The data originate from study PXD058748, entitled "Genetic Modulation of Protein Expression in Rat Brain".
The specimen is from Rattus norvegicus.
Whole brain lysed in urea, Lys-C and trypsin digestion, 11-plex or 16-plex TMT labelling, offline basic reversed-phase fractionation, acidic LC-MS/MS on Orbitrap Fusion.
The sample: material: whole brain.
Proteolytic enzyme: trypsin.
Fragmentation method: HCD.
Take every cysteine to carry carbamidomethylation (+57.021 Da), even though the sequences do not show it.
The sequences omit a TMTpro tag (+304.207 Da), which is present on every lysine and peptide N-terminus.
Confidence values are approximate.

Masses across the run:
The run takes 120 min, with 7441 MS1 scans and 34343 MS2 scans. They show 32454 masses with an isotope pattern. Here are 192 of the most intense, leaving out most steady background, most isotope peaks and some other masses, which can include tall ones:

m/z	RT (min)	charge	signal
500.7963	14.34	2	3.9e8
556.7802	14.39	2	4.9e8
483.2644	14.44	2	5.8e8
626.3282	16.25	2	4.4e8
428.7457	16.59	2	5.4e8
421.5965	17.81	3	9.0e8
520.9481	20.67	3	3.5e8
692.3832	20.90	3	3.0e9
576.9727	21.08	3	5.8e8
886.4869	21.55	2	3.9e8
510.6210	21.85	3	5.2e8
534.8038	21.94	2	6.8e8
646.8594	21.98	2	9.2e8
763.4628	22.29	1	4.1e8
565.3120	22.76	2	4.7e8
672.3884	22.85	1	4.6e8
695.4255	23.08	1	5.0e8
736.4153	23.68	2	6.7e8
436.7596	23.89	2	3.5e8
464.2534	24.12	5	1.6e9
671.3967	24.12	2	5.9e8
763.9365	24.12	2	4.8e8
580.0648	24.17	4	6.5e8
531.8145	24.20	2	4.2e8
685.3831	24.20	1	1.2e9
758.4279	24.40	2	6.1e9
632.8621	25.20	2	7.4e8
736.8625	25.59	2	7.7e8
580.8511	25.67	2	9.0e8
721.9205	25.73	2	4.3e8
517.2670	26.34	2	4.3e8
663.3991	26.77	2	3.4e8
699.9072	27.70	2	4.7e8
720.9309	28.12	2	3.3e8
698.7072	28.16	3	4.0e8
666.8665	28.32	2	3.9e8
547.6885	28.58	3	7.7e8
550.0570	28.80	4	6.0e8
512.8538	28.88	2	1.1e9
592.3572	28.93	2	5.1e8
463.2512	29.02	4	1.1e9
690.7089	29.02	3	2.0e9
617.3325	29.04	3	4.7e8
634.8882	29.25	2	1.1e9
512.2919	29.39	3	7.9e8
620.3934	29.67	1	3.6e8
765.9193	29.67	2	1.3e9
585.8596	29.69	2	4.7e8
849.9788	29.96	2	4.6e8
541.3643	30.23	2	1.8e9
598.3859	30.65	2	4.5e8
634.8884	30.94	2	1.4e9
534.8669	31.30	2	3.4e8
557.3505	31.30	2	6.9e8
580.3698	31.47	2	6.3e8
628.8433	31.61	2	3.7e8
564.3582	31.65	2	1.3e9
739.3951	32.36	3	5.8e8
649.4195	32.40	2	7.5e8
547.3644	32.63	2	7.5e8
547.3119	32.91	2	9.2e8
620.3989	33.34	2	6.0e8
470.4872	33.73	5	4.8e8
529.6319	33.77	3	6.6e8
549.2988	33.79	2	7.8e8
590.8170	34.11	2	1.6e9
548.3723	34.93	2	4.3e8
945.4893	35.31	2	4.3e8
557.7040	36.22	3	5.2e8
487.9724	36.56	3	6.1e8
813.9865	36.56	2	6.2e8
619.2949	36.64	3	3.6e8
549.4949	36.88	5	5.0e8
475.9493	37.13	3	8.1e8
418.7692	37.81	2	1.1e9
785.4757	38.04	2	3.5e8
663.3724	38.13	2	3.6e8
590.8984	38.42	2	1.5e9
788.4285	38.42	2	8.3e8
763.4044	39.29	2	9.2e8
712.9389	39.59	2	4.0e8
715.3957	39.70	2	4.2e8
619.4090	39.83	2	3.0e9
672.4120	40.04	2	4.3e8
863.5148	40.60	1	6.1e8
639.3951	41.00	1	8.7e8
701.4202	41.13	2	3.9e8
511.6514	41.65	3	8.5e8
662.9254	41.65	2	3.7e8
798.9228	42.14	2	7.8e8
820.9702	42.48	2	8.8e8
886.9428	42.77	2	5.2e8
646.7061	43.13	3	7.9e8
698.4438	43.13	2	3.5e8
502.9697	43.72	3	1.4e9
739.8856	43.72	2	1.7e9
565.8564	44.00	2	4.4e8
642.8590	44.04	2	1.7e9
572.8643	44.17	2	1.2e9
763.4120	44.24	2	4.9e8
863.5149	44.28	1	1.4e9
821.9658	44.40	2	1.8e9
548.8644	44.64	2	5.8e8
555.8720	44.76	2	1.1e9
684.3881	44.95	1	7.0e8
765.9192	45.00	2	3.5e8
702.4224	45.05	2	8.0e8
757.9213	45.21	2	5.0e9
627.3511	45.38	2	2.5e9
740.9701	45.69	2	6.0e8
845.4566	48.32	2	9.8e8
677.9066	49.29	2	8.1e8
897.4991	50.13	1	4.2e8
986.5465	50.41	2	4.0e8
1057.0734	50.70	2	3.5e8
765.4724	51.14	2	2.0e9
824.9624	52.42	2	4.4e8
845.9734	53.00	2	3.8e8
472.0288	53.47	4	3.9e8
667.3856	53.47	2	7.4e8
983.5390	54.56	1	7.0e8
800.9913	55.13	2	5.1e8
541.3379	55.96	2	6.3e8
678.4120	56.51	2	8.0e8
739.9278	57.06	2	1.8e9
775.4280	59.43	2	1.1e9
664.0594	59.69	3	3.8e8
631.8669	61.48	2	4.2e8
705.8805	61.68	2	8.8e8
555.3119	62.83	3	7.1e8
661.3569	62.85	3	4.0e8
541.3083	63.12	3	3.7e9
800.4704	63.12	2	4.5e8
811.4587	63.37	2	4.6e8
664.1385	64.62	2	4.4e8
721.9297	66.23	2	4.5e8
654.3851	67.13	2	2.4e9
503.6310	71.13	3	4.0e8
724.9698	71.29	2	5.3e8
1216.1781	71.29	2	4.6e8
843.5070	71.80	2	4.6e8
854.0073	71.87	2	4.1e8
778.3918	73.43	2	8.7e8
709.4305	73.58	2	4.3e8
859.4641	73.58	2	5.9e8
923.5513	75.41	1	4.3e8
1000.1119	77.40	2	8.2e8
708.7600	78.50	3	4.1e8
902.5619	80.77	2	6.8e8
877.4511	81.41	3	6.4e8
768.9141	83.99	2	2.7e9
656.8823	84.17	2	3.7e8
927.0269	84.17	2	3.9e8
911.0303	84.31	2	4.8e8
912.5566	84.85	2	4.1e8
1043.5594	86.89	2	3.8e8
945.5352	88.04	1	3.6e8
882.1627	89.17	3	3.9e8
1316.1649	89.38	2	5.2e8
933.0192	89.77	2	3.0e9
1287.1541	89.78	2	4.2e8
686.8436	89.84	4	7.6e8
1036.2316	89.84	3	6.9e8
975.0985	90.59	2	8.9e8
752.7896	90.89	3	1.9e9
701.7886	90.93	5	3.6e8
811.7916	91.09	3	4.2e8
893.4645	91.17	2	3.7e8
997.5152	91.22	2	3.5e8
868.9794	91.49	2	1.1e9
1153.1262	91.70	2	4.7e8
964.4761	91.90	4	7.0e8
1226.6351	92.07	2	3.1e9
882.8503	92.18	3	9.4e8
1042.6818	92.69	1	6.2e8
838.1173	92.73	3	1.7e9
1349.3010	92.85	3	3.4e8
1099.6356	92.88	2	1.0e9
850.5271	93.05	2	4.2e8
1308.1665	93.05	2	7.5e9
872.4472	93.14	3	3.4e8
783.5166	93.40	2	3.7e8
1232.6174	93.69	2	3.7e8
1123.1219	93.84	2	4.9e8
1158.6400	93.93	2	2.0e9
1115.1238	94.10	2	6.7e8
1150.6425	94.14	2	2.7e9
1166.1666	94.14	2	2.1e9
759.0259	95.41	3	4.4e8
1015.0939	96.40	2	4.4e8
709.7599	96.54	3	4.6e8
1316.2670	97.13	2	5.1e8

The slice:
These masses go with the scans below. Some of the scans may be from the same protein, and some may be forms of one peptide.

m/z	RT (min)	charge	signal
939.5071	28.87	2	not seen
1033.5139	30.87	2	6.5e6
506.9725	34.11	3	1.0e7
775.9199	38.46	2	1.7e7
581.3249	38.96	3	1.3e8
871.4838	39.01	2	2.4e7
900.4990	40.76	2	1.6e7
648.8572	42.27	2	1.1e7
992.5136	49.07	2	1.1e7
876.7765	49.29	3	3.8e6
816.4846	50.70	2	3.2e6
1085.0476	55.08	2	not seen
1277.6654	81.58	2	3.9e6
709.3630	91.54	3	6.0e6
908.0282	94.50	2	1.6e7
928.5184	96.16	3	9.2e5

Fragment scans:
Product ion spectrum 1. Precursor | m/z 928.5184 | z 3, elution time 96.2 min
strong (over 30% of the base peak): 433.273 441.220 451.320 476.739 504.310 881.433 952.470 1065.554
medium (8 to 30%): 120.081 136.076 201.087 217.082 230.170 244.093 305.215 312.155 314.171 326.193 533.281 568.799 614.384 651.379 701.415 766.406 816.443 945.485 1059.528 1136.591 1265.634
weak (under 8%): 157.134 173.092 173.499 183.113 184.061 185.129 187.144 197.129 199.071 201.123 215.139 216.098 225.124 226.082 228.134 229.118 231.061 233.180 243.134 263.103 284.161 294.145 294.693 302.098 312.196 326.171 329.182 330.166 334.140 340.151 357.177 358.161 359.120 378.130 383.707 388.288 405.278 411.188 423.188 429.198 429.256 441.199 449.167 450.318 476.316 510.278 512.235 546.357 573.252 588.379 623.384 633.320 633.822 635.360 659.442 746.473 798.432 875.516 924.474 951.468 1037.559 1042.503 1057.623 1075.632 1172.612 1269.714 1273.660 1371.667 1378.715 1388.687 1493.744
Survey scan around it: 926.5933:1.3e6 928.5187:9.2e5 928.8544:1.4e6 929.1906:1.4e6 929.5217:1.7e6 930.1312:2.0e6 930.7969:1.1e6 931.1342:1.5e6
Marked peaks:
451.320	y1
588.379	y2
294.693	y2(2+)
1269.714	y8
635.360	y8(2+)
433.273	b1
546.357	b2
659.442	b3
746.473	b4
875.516	b5
1075.632	b7
1057.623	b7-H2O
405.278	a1
136.076	Y immonium
305.215	intact tag
Top hit: QLLSELSYIYPIDLNEHK
Probability: 99%

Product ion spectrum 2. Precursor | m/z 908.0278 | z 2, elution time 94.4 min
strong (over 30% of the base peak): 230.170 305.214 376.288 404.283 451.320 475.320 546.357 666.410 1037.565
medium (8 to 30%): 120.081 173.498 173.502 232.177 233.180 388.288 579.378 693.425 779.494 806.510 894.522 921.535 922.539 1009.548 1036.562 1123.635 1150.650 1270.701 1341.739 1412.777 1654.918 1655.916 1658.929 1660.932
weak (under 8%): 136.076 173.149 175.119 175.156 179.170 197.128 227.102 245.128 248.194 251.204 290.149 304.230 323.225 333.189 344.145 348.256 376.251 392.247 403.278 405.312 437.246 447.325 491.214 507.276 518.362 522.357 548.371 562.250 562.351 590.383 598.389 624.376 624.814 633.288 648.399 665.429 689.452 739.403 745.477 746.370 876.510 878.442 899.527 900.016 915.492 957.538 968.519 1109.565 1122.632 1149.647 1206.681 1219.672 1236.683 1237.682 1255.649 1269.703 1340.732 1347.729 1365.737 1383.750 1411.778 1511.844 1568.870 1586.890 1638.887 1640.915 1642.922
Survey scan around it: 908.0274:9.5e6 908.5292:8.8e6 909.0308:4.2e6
Marked peaks:
451.320	y1
579.378	y2
666.410	y3
779.494	y4
894.522	y5
1009.548	y6
1122.632	y7
1269.703	y8
1340.732	y9
1411.778	y10
404.283	b1
475.320	b2
546.357	b3
693.425	b4
806.510	b5
921.535	b6
1036.562	b7
1149.647	b8
1236.683	b9
562.351	y2-NH3
648.399	y3-H2O
876.510	y5-H2O
376.288	a1
447.325	a2
518.362	a3
665.429	a4
290.149	int. AAF
344.145	int. LDD
491.214	int. FLDD
120.081	F immonium
305.214	intact tag
922.539	b6 isotope
1123.635	y7 isotope
Top hit: VAAFLDDLSQK
Probability: 99%

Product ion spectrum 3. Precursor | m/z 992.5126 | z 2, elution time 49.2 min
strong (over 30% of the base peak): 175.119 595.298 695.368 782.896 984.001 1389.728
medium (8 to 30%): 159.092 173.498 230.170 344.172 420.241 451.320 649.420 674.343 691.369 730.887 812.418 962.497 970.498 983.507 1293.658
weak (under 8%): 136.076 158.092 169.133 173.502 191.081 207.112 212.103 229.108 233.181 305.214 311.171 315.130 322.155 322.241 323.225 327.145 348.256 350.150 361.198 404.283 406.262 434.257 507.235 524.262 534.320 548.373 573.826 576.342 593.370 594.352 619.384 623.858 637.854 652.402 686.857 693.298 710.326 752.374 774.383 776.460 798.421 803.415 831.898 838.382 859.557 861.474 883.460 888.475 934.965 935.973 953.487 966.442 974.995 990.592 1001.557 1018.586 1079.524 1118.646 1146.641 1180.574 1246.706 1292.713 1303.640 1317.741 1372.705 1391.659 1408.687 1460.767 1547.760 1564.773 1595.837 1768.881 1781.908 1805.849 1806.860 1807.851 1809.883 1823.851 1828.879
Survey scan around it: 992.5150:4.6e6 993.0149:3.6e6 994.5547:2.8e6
Marked peaks:
175.119	y1
361.198	y2
524.262	y3
595.298	y4
710.326	y5
838.382	y6
966.442	y7
1079.524	y8
1180.574	y9
1293.658	y10
1408.687	y11
1564.773	y12
782.896	y12(2+)
420.241	b1
576.342	b2
691.369	b3
1018.586	b6
1146.641	b7
573.826	b7(2+)
637.854	b8(2+)
1389.728	b9
695.368	b9(2+)
1460.767	b10
730.887	b10(2+)
812.418	b11(2+)
158.092	y1-NH3
344.172	y2-NH3
507.235	y3-NH3
693.298	y5-NH3
1391.659	y11-NH3
1547.760	y12-NH3
774.383	y12-NH3(2+)
674.343	b3-NH3
888.475	b5-NH3
1001.557	b6-NH3
1372.705	b9-NH3
686.857	b9-NH3(2+)
803.415	b11-H2O(2+)
990.592	a6
1118.646	a7
983.507	p-H2O(2+)
984.001	p-NH3(2+)
315.130	int. QDA
322.155	int. YW-CO
350.150	int. YW
136.076	Y immonium
159.092	W immonium
305.214	intact tag
Top hit: DRDITLQQDAYWR
Probability: 99%

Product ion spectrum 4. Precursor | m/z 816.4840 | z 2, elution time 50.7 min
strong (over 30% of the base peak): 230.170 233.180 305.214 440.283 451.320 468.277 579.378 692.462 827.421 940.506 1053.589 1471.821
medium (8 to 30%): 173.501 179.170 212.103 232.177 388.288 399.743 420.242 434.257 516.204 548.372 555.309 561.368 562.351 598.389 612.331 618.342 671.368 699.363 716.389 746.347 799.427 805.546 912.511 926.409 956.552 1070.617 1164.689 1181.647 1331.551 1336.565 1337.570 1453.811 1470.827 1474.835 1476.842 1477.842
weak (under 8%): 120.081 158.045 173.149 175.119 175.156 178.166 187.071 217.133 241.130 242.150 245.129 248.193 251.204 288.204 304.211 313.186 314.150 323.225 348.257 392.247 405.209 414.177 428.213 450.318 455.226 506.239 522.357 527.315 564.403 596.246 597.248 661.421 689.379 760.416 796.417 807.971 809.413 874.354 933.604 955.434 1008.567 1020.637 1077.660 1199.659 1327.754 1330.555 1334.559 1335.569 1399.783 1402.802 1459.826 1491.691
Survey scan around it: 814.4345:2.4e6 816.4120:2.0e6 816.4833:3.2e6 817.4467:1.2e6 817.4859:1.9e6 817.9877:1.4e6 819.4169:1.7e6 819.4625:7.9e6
Marked peaks:
451.320	y1
579.378	y2
692.462	y3
805.546	y4
933.604	y5
1020.637	y6
1077.660	y7
1164.689	y8
468.277	b1
555.309	b2
612.331	b3
699.363	b4
827.421	b5
940.506	b6
1053.589	b7
1181.647	b8
561.368	y2-H2O
562.351	y2-NH3
809.413	b5-H2O
440.283	a1
527.315	a2
671.368	a4
799.427	a5
912.511	a6
807.971	p-NH3(2+)
242.150	int. QL
305.214	intact tag
Top hit: YSGSQLLQK
Probability: 99%

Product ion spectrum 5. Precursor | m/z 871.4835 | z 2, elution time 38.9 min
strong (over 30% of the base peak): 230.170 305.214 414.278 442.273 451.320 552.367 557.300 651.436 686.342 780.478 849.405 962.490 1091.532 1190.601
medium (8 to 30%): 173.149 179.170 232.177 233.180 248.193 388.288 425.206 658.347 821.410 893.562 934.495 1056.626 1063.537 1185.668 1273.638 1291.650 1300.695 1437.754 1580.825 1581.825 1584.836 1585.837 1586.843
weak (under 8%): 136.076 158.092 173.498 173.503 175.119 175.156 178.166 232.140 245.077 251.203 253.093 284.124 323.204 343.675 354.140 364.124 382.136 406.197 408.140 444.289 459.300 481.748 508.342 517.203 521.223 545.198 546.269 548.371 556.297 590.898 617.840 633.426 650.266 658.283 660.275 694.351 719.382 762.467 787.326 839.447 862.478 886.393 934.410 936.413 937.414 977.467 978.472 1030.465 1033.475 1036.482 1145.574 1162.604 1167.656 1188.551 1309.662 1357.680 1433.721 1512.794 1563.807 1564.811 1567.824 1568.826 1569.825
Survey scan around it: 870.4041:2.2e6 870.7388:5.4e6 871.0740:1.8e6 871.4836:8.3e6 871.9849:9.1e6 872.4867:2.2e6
Marked peaks:
451.320	y1
552.367	y2
651.436	y3
780.478	y4
893.562	y5
1056.626	y6
1185.668	y7
1300.695	y8
442.273	b1
557.300	b2
686.342	b3
849.405	b4
425.206	b4(2+)
962.490	b5
481.748	b5(2+)
1091.532	b6
546.269	b6(2+)
1190.601	b7
1291.650	b8
633.426	y3-H2O
762.467	y4-H2O
1167.656	y7-H2O
1273.638	b8-H2O
414.278	a1
658.347	a3
821.410	a4
934.495	a5
1063.537	a6
1162.604	a7
862.478	p-H2O(2+)
245.077	int. DE
406.197	int. EYL
408.140	int. DEY
521.223	int. DEYL
136.076	Y immonium
305.214	intact tag
Top hit: HDEYLEVTK
Probability: 99%

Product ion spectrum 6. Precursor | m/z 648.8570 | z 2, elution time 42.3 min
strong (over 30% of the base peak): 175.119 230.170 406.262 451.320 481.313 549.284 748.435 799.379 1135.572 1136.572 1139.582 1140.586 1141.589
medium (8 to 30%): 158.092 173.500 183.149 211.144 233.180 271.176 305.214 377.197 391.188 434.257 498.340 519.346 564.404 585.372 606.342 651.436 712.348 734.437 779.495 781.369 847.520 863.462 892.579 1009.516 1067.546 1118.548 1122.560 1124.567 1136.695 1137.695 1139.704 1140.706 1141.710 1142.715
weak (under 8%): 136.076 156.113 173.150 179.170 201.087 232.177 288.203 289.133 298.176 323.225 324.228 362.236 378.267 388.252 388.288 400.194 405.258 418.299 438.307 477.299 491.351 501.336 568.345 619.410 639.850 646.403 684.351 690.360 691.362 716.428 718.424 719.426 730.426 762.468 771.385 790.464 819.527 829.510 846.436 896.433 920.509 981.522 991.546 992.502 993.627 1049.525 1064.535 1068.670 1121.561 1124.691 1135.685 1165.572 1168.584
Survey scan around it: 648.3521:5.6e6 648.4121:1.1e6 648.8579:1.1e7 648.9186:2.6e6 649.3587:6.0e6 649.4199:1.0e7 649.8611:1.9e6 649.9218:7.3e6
Marked peaks:
175.119	y1
288.203	y2
498.340	y4
585.372	y5
748.435	y6
863.462	y7
434.257	b1
549.284	b2
712.348	b3
799.379	b4
896.433	b5
1009.516	b6
158.092	y1-NH3
271.176	y2-NH3
481.313	y4-NH3
568.345	y5-NH3
730.426	y6-H2O
846.436	y7-NH3
781.369	b4-H2O
406.262	a1
684.351	a3
771.385	a4
981.522	a6
639.850	p-H2O(2+)
298.176	int. SPL
324.228	int. PLI
136.076	Y immonium
305.214	intact tag
Top hit: EDYSPLIR
Probability: 99%

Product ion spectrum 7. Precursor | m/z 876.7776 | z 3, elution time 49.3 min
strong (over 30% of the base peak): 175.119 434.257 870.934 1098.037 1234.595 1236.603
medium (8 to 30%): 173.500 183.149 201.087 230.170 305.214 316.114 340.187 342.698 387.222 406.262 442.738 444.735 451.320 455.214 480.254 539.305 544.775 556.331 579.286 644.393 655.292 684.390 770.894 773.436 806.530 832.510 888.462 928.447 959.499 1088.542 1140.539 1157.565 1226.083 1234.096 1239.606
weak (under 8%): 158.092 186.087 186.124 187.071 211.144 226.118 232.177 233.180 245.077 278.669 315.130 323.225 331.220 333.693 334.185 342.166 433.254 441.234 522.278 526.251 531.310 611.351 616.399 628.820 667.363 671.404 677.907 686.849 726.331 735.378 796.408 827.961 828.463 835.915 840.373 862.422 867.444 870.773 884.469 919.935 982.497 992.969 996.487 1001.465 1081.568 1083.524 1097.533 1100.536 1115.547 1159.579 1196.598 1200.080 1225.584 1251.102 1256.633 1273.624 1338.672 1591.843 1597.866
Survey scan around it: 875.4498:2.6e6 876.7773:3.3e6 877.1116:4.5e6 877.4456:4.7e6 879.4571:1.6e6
Marked peaks:
175.119	y1
331.220	y2
556.331	y4
278.669	y4(2+)
684.390	y5
342.698	y5(2+)
884.469	y7
442.738	y7(2+)
1100.536	y9
1157.565	y10
579.286	y10(2+)
1256.633	y11
628.820	y11(2+)
735.378	y13(2+)
770.894	y14(2+)
870.934	y16(2+)
928.447	y17(2+)
992.969	y18(2+)
1098.037	y20(2+)
434.257	b1
531.310	b2
644.393	b3
773.436	b4
888.462	b5
959.499	b6
1088.542	b7
1159.579	b8
1273.624	b9
158.092	y1-NH3
539.305	y4-NH3
667.363	y5-NH3
334.185	y5-NH3(2+)
796.408	y6-NH3
867.444	y7-NH3
996.487	y8-NH3
1083.524	y9-NH3
1140.539	y10-NH3
1239.606	y11-NH3
1338.672	y12-NH3
862.422	y16-NH3(2+)
919.935	y17-NH3(2+)
406.262	a1
616.399	a3
870.773	p-H2O(3+)
183.149	int. PL-CO
186.087	int. AN
187.071	int. DA
201.087	int. AE
211.144	int. PL
226.118	int. QP
245.077	int. ED
315.130	int. EAN
316.114	int. EDA
340.187	int. PLE
455.214	int. PLED
526.251	int. PLEDA
655.292	int. PLEDAE
305.214	intact tag
Top hit: EPLEDAEANVVGSEAEQPQRR
Probability: 99%

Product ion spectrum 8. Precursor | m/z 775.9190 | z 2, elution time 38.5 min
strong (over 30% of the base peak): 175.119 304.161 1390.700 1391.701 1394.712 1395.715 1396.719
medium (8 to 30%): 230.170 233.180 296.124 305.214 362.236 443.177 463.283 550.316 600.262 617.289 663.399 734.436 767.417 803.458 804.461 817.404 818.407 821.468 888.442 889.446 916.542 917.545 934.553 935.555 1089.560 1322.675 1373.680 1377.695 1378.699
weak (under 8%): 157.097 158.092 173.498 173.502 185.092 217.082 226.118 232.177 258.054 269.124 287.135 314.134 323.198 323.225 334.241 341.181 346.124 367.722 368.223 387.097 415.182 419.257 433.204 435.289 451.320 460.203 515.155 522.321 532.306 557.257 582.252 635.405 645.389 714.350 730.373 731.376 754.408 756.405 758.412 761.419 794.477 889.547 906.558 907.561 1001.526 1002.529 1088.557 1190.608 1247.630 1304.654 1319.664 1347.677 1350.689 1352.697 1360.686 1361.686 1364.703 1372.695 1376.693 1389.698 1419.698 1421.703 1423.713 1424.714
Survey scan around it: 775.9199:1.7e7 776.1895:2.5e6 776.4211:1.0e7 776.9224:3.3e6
Marked peaks:
175.119	y1
304.161	y2
433.204	y3
617.289	y5
730.373	y6
817.404	y7
888.442	y8
1001.526	y9
1088.557	y10
362.236	b1
463.283	b2
550.316	b3
663.399	b4
734.436	b5
821.468	b6
934.553	b7
158.092	y1-NH3
287.135	y2-NH3
600.262	y5-NH3
532.306	b3-H2O
645.389	b4-H2O
803.458	b6-H2O
916.542	b7-H2O
334.241	a1
435.289	a2
522.321	a3
635.405	a4
906.558	a7
296.124	int. PSE-H2O
314.134	int. PSE
346.124	int. SEE
443.177	int. PSEE
305.214	intact tag
Top hit: GTSLASLPSEER
Probability: 99%

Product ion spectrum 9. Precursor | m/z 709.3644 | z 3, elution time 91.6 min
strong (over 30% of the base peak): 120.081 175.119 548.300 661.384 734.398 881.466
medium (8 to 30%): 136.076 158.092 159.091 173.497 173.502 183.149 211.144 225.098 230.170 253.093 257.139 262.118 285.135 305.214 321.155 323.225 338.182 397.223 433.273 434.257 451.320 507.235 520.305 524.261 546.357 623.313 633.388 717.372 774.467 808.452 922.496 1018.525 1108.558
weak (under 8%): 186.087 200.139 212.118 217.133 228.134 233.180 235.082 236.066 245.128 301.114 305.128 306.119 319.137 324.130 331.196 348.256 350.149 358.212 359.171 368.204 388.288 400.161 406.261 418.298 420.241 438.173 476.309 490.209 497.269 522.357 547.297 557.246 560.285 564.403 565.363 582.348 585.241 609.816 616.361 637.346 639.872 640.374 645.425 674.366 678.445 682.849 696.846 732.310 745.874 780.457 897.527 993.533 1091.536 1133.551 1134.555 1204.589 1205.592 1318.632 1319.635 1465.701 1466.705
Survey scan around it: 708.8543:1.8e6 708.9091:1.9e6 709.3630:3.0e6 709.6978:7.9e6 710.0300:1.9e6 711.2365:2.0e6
Marked peaks:
175.119	y1
338.182	y2
524.261	y3
637.346	y4
734.398	y5
881.466	y6
1018.525	y7
1133.551	y8
1204.589	y9
1318.632	y10
1465.701	y11
434.257	b1
548.300	b2
661.384	b3
808.452	b4
922.496	b5
993.533	b6
1108.558	b7
623.313	b8(2+)
696.846	b9(2+)
158.092	y1-NH3
321.155	y2-NH3
507.235	y3-NH3
717.372	y5-NH3
1091.536	b7-NH3
406.261	a1
520.305	a2
633.388	a3
780.457	a4
183.149	int. PL-CO
186.087	int. NA
200.139	int. NI-CO
211.144	int. PL
217.133	int. FP-CO
225.098	int. DH-CO
228.134	int. NI
245.128	int. FP
253.093	int. DH
257.139	int. HF-CO
262.118	int. FN
285.135	int. HF
301.114	int. NAD
324.130	int. ADH
350.149	int. WY
358.212	int. FPL
397.223	int. PLW
400.161	int. DHF
438.173	int. NADH
560.285	int. PLWY
120.081	F immonium
136.076	Y immonium
159.091	W immonium
305.214	intact tag
1134.555	y8 isotope
1205.592	y9 isotope
1466.705	y11 isotope
Top hit: ENIFNADHFPLWYR
Probability: 99%

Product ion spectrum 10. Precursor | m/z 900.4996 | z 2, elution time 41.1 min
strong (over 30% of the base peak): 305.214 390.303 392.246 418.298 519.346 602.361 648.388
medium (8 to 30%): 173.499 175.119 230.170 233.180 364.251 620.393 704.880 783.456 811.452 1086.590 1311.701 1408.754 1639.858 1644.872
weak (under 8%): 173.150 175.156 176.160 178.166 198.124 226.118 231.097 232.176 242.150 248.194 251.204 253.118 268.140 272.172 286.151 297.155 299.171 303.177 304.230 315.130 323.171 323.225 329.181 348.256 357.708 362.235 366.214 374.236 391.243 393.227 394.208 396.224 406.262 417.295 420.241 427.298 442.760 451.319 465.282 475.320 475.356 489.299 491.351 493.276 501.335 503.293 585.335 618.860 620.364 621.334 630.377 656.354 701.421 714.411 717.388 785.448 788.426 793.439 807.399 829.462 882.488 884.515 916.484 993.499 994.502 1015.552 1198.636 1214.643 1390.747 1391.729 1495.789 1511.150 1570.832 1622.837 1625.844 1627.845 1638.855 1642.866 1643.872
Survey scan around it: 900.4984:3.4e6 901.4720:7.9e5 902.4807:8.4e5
Marked peaks:
175.119	y1
303.177	y2
503.293	y4
602.361	y5
717.388	y6
788.426	y7
916.484	y8
1015.552	y9
1086.590	y10
1214.643	y11
1311.701	y12
656.354	y12(2+)
1408.754	y13
704.880	y13(2+)
392.246	b1
489.299	b2
714.411	b4
785.448	b5
884.515	b6
1198.636	b9
286.151	y2-NH3
585.335	y5-NH3
1390.747	y13-H2O
1391.729	y13-NH3
364.251	a1
297.155	int. PQA
299.171	int. QAV
315.130	int. QAD
323.171	int. PPQ
329.181	int. SLQ
394.208	int. PPQA
396.224	int. PQAV
493.276	int. PPQAV
621.334	int. PPQAVQ
305.214	intact tag
Top hit: SPPQAVQADVSLQR
Probability: 99%

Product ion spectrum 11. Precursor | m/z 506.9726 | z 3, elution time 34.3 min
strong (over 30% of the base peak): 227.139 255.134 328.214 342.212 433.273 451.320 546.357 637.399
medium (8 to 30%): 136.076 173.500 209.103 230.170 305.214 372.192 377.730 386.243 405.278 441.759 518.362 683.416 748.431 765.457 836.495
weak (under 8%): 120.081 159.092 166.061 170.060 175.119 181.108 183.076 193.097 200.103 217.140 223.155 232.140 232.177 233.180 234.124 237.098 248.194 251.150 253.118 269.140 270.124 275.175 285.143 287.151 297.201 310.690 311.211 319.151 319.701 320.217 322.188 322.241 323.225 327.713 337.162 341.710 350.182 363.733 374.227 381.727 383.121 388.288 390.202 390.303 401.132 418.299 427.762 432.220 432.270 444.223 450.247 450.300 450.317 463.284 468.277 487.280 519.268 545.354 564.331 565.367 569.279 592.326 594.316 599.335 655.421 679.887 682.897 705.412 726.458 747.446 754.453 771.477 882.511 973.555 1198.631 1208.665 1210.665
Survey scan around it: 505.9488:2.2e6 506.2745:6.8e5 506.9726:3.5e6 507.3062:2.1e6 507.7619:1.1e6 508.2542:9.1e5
Marked peaks:
451.320	y1
637.399	y2
765.457	y3
836.495	y4
973.555	y5
487.280	y5(2+)
433.273	b1
546.357	b2
683.416	b3
342.212	b3(2+)
754.453	b4
377.730	b4(2+)
882.511	b5
441.759	b5(2+)
310.690	y2-NH3(2+)
747.446	y3-H2O
748.431	y3-NH3
405.278	a1
518.362	a2
655.421	a3
726.458	a4
181.108	int. HA-CO
200.103	int. AQ
209.103	int. HA
223.155	int. IH-CO
251.150	int. IH
322.188	int. IHA
337.162	int. HAQ
450.247	int. IHAQ
159.092	W immonium
305.214	intact tag
Top hit: QIHAQWK
Probability: 99%

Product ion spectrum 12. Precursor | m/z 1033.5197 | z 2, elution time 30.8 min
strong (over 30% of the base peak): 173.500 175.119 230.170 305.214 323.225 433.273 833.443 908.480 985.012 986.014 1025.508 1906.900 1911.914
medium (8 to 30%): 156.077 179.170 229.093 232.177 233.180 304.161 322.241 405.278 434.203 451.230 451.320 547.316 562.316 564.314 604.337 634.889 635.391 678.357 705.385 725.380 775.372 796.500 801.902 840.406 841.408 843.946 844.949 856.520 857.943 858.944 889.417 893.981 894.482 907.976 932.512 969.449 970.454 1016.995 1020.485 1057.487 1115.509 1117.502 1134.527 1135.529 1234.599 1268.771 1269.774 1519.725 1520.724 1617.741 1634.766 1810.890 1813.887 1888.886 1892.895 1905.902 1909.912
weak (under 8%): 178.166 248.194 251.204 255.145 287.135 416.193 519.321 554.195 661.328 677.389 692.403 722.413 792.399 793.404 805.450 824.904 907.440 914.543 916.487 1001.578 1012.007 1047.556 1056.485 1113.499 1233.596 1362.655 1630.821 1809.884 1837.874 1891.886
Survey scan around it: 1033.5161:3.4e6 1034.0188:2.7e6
Marked peaks:
175.119	y1
304.161	y2
451.230	y3
564.314	y4
678.357	y5
792.399	y6
1020.485	y8
1134.527	y9
1233.596	y10
1519.725	y13
433.273	b1
547.316	b2
604.337	b3
705.385	b4
833.443	b5
932.512	b6
287.135	y2-NH3
434.203	y3-NH3
661.328	y5-NH3
775.372	y6-NH3
889.417	y7-NH3
1117.502	y9-NH3
405.278	a1
519.321	a2
677.389	a4
805.450	a5
305.214	intact tag
1135.529	y9 isotope
Top hit: QNGTQVNNNNNIFER
Probability: 99%

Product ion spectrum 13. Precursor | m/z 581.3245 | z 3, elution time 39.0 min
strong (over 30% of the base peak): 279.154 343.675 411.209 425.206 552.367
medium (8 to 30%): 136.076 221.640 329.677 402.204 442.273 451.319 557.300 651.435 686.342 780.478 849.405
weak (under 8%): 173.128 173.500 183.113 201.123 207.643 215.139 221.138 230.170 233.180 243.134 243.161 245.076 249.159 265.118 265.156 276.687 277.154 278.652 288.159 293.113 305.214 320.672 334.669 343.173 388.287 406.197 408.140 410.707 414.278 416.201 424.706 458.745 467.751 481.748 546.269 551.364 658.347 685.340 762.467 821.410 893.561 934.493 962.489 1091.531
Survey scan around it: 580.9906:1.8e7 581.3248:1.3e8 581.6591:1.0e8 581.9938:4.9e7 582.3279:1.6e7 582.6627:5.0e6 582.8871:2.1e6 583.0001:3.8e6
The same neutral mass as scan 5, in a different charge state and at about the same time. The peaks in common include that scan's b5(2+), b6, b6(2+), y1, y2, y3, y4 and y5.
Marked peaks:
451.319	y1
552.367	y2
276.687	y2(2+)
651.435	y3
780.478	y4
893.561	y5
442.273	b1
221.640	b1(2+)
557.300	b2
279.154	b2(2+)
686.342	b3
343.675	b3(2+)
849.405	b4
425.206	b4(2+)
962.489	b5
481.748	b5(2+)
1091.531	b6
546.269	b6(2+)
762.467	y4-H2O
334.669	b3-H2O(2+)
416.201	b4-H2O(2+)
414.278	a1
658.347	a3
821.410	a4
934.493	a5
173.128	int. VT-CO
183.113	int. VT-H2O
201.123	int. VT
215.139	int. LE-CO
243.134	int. LE
245.076	int. DE
249.159	int. YL-CO
265.118	int. EY-CO
277.154	int. YL
293.113	int. EY
406.197	int. EYL
408.140	int. DEY
136.076	Y immonium
305.214	intact tag
Top hit: HDEYLEVTK
Probability: 99%

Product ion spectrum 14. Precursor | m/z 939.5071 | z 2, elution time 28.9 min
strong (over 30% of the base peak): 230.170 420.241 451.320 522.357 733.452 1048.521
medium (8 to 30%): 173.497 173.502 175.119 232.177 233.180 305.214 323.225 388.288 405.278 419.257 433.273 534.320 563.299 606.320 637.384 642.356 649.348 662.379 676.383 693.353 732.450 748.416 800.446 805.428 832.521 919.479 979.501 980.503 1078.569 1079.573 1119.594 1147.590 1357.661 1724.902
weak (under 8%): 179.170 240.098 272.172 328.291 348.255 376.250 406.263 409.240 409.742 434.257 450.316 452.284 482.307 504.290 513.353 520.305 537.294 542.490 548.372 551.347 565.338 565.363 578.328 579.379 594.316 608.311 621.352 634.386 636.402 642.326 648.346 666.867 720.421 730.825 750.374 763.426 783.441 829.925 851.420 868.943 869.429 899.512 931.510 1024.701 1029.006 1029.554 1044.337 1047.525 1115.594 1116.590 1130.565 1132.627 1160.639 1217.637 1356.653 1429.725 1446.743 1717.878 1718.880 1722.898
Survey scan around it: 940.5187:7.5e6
Marked peaks:
451.320	y1
522.357	y2
637.384	y3
800.446	y4
899.512	y5
1115.594	y7
433.273	b1
534.320	b2
662.379	b3
763.426	b4
979.501	b6
1078.569	b7
1356.653	b9
405.278	a1
634.386	a3
305.214	intact tag
1079.573	b7 isotope
Top hit: QTQTSEVYDAK
Probability: 99%

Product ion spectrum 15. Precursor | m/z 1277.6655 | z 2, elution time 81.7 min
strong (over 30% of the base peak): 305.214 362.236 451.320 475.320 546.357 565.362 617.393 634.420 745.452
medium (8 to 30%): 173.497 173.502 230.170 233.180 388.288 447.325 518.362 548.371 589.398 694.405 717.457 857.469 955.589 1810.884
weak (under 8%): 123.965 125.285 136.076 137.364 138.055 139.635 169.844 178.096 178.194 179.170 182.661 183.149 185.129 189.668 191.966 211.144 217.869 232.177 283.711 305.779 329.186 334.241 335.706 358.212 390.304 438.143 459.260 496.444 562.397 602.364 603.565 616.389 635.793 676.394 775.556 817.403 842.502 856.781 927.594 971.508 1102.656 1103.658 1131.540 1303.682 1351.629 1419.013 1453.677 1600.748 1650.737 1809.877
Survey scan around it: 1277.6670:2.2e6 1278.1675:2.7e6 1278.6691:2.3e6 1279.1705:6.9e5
Marked peaks:
451.320	y1
565.362	y2
694.405	y3
857.469	y4
971.508	y5
1131.540	y6
1351.629	y8
1809.877	y12
362.236	b1
475.320	b2
546.357	b3
617.393	b4
745.452	b5
842.502	b6
955.589	b7
1102.656	b8
676.394	y3-H2O
334.241	a1
447.325	a2
518.362	a3
589.398	a4
717.457	a5
927.594	a7
183.149	int. PL-CO
185.129	int. IA
211.144	int. PL
358.212	int. PLF
438.143	int. YCN
459.260	int. PLFT
136.076	Y immonium
305.214	intact tag
1103.658	b8 isotope
1810.884	y12 isotope
Top hit: GIAAQPLFTGYCNYENK
Probability: 99%

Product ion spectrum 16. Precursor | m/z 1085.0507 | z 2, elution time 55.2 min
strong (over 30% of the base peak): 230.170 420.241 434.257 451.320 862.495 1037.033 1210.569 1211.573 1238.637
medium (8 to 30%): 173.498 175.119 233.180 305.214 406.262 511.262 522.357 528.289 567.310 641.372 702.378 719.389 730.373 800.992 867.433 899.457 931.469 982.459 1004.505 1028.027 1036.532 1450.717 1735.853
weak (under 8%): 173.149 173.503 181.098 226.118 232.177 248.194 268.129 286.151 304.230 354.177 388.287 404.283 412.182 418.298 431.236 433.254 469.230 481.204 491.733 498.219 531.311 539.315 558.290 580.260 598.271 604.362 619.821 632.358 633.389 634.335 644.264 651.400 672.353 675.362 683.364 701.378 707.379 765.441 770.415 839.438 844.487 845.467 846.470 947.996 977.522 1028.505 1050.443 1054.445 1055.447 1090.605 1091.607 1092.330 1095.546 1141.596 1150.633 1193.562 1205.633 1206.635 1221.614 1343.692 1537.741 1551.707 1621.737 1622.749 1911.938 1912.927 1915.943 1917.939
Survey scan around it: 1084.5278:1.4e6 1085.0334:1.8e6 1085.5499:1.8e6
Marked peaks:
175.119	y1
431.236	y3
528.289	y4
641.372	y5
770.415	y6
899.457	y7
1238.637	y10
619.821	y10(2+)
1450.717	y12
1537.741	y13
1735.853	y15
434.257	b1
531.311	b2
632.358	b3
719.389	b4
931.469	b6
1141.596	b8
286.151	y2-NH3
511.262	y4-NH3
1221.614	y10-NH3
701.378	b4-H2O
406.262	a1
604.362	a3
354.177	int. PQQ
469.230	int. PLEE
498.219	int. PTSPD
598.271	int. PLEEE
305.214	intact tag
Top hit: EPTSPDPLEEELPQQR
Probability: 99%

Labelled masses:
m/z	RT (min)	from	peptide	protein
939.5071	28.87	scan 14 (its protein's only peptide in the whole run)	QTQTSEVYDAK	Pcm1 (rests on one peptide)
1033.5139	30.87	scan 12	QNGTQVNNNNNIFER	Ppp1r9a
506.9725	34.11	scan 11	QIHAQWK	Folh1
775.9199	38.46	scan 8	GTSLASLPSEER	Ppp1r9a
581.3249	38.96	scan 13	HDEYLEVTK	Map1a
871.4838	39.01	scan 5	HDEYLEVTK	Map1a
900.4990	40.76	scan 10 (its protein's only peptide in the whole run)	SPPQAVQADVSLQR	Ptprn (rests on one peptide)
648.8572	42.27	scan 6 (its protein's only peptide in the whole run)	EDYSPLIR	Ube3a (rests on one peptide)
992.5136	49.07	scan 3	DRDITLQQDAYWR	Map1a
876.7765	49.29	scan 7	EPLEDAEANVVGSEAEQPQRR	Ppp1r9a
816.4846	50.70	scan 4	YSGSQLLQK	Cacna2d3
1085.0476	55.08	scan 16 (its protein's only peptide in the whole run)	EPTSPDPLEEELPQQR	Mrpl23 (rests on one peptide)
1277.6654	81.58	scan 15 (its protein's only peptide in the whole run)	GIAAQPLFTGYCNYENK	Hexb (rests on one peptide)
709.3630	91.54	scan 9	ENIFNADHFPLWYR	Cacna2d3
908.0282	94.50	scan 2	VAAFLDDLSQK	Nln
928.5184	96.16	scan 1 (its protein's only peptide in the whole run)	QLLSELSYIYPIDLNEHK	Uvrag (rests on one peptide)

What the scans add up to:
- Scans 3, 5 and 13: 2 peptides of Microtubule-associated protein 1A (Map1a, P34926). These scans cover residues 1653-1665 and 2183-2191 of its 2774 residues.
- Scans 4 and 9: 2 peptides of Voltage-dependent calcium channel subunit alpha-2/delta-3 (Cacna2d3, Q8CFG5). These scans cover residues 60-68 and 752-765 of its 1085 residues.
- Scans 7, 8 and 12: 3 peptides of Neurabin-1 (Ppp1r9a, O35867). These scans cover residues 286-297, 342-362 and 824-838 of its 1095 residues.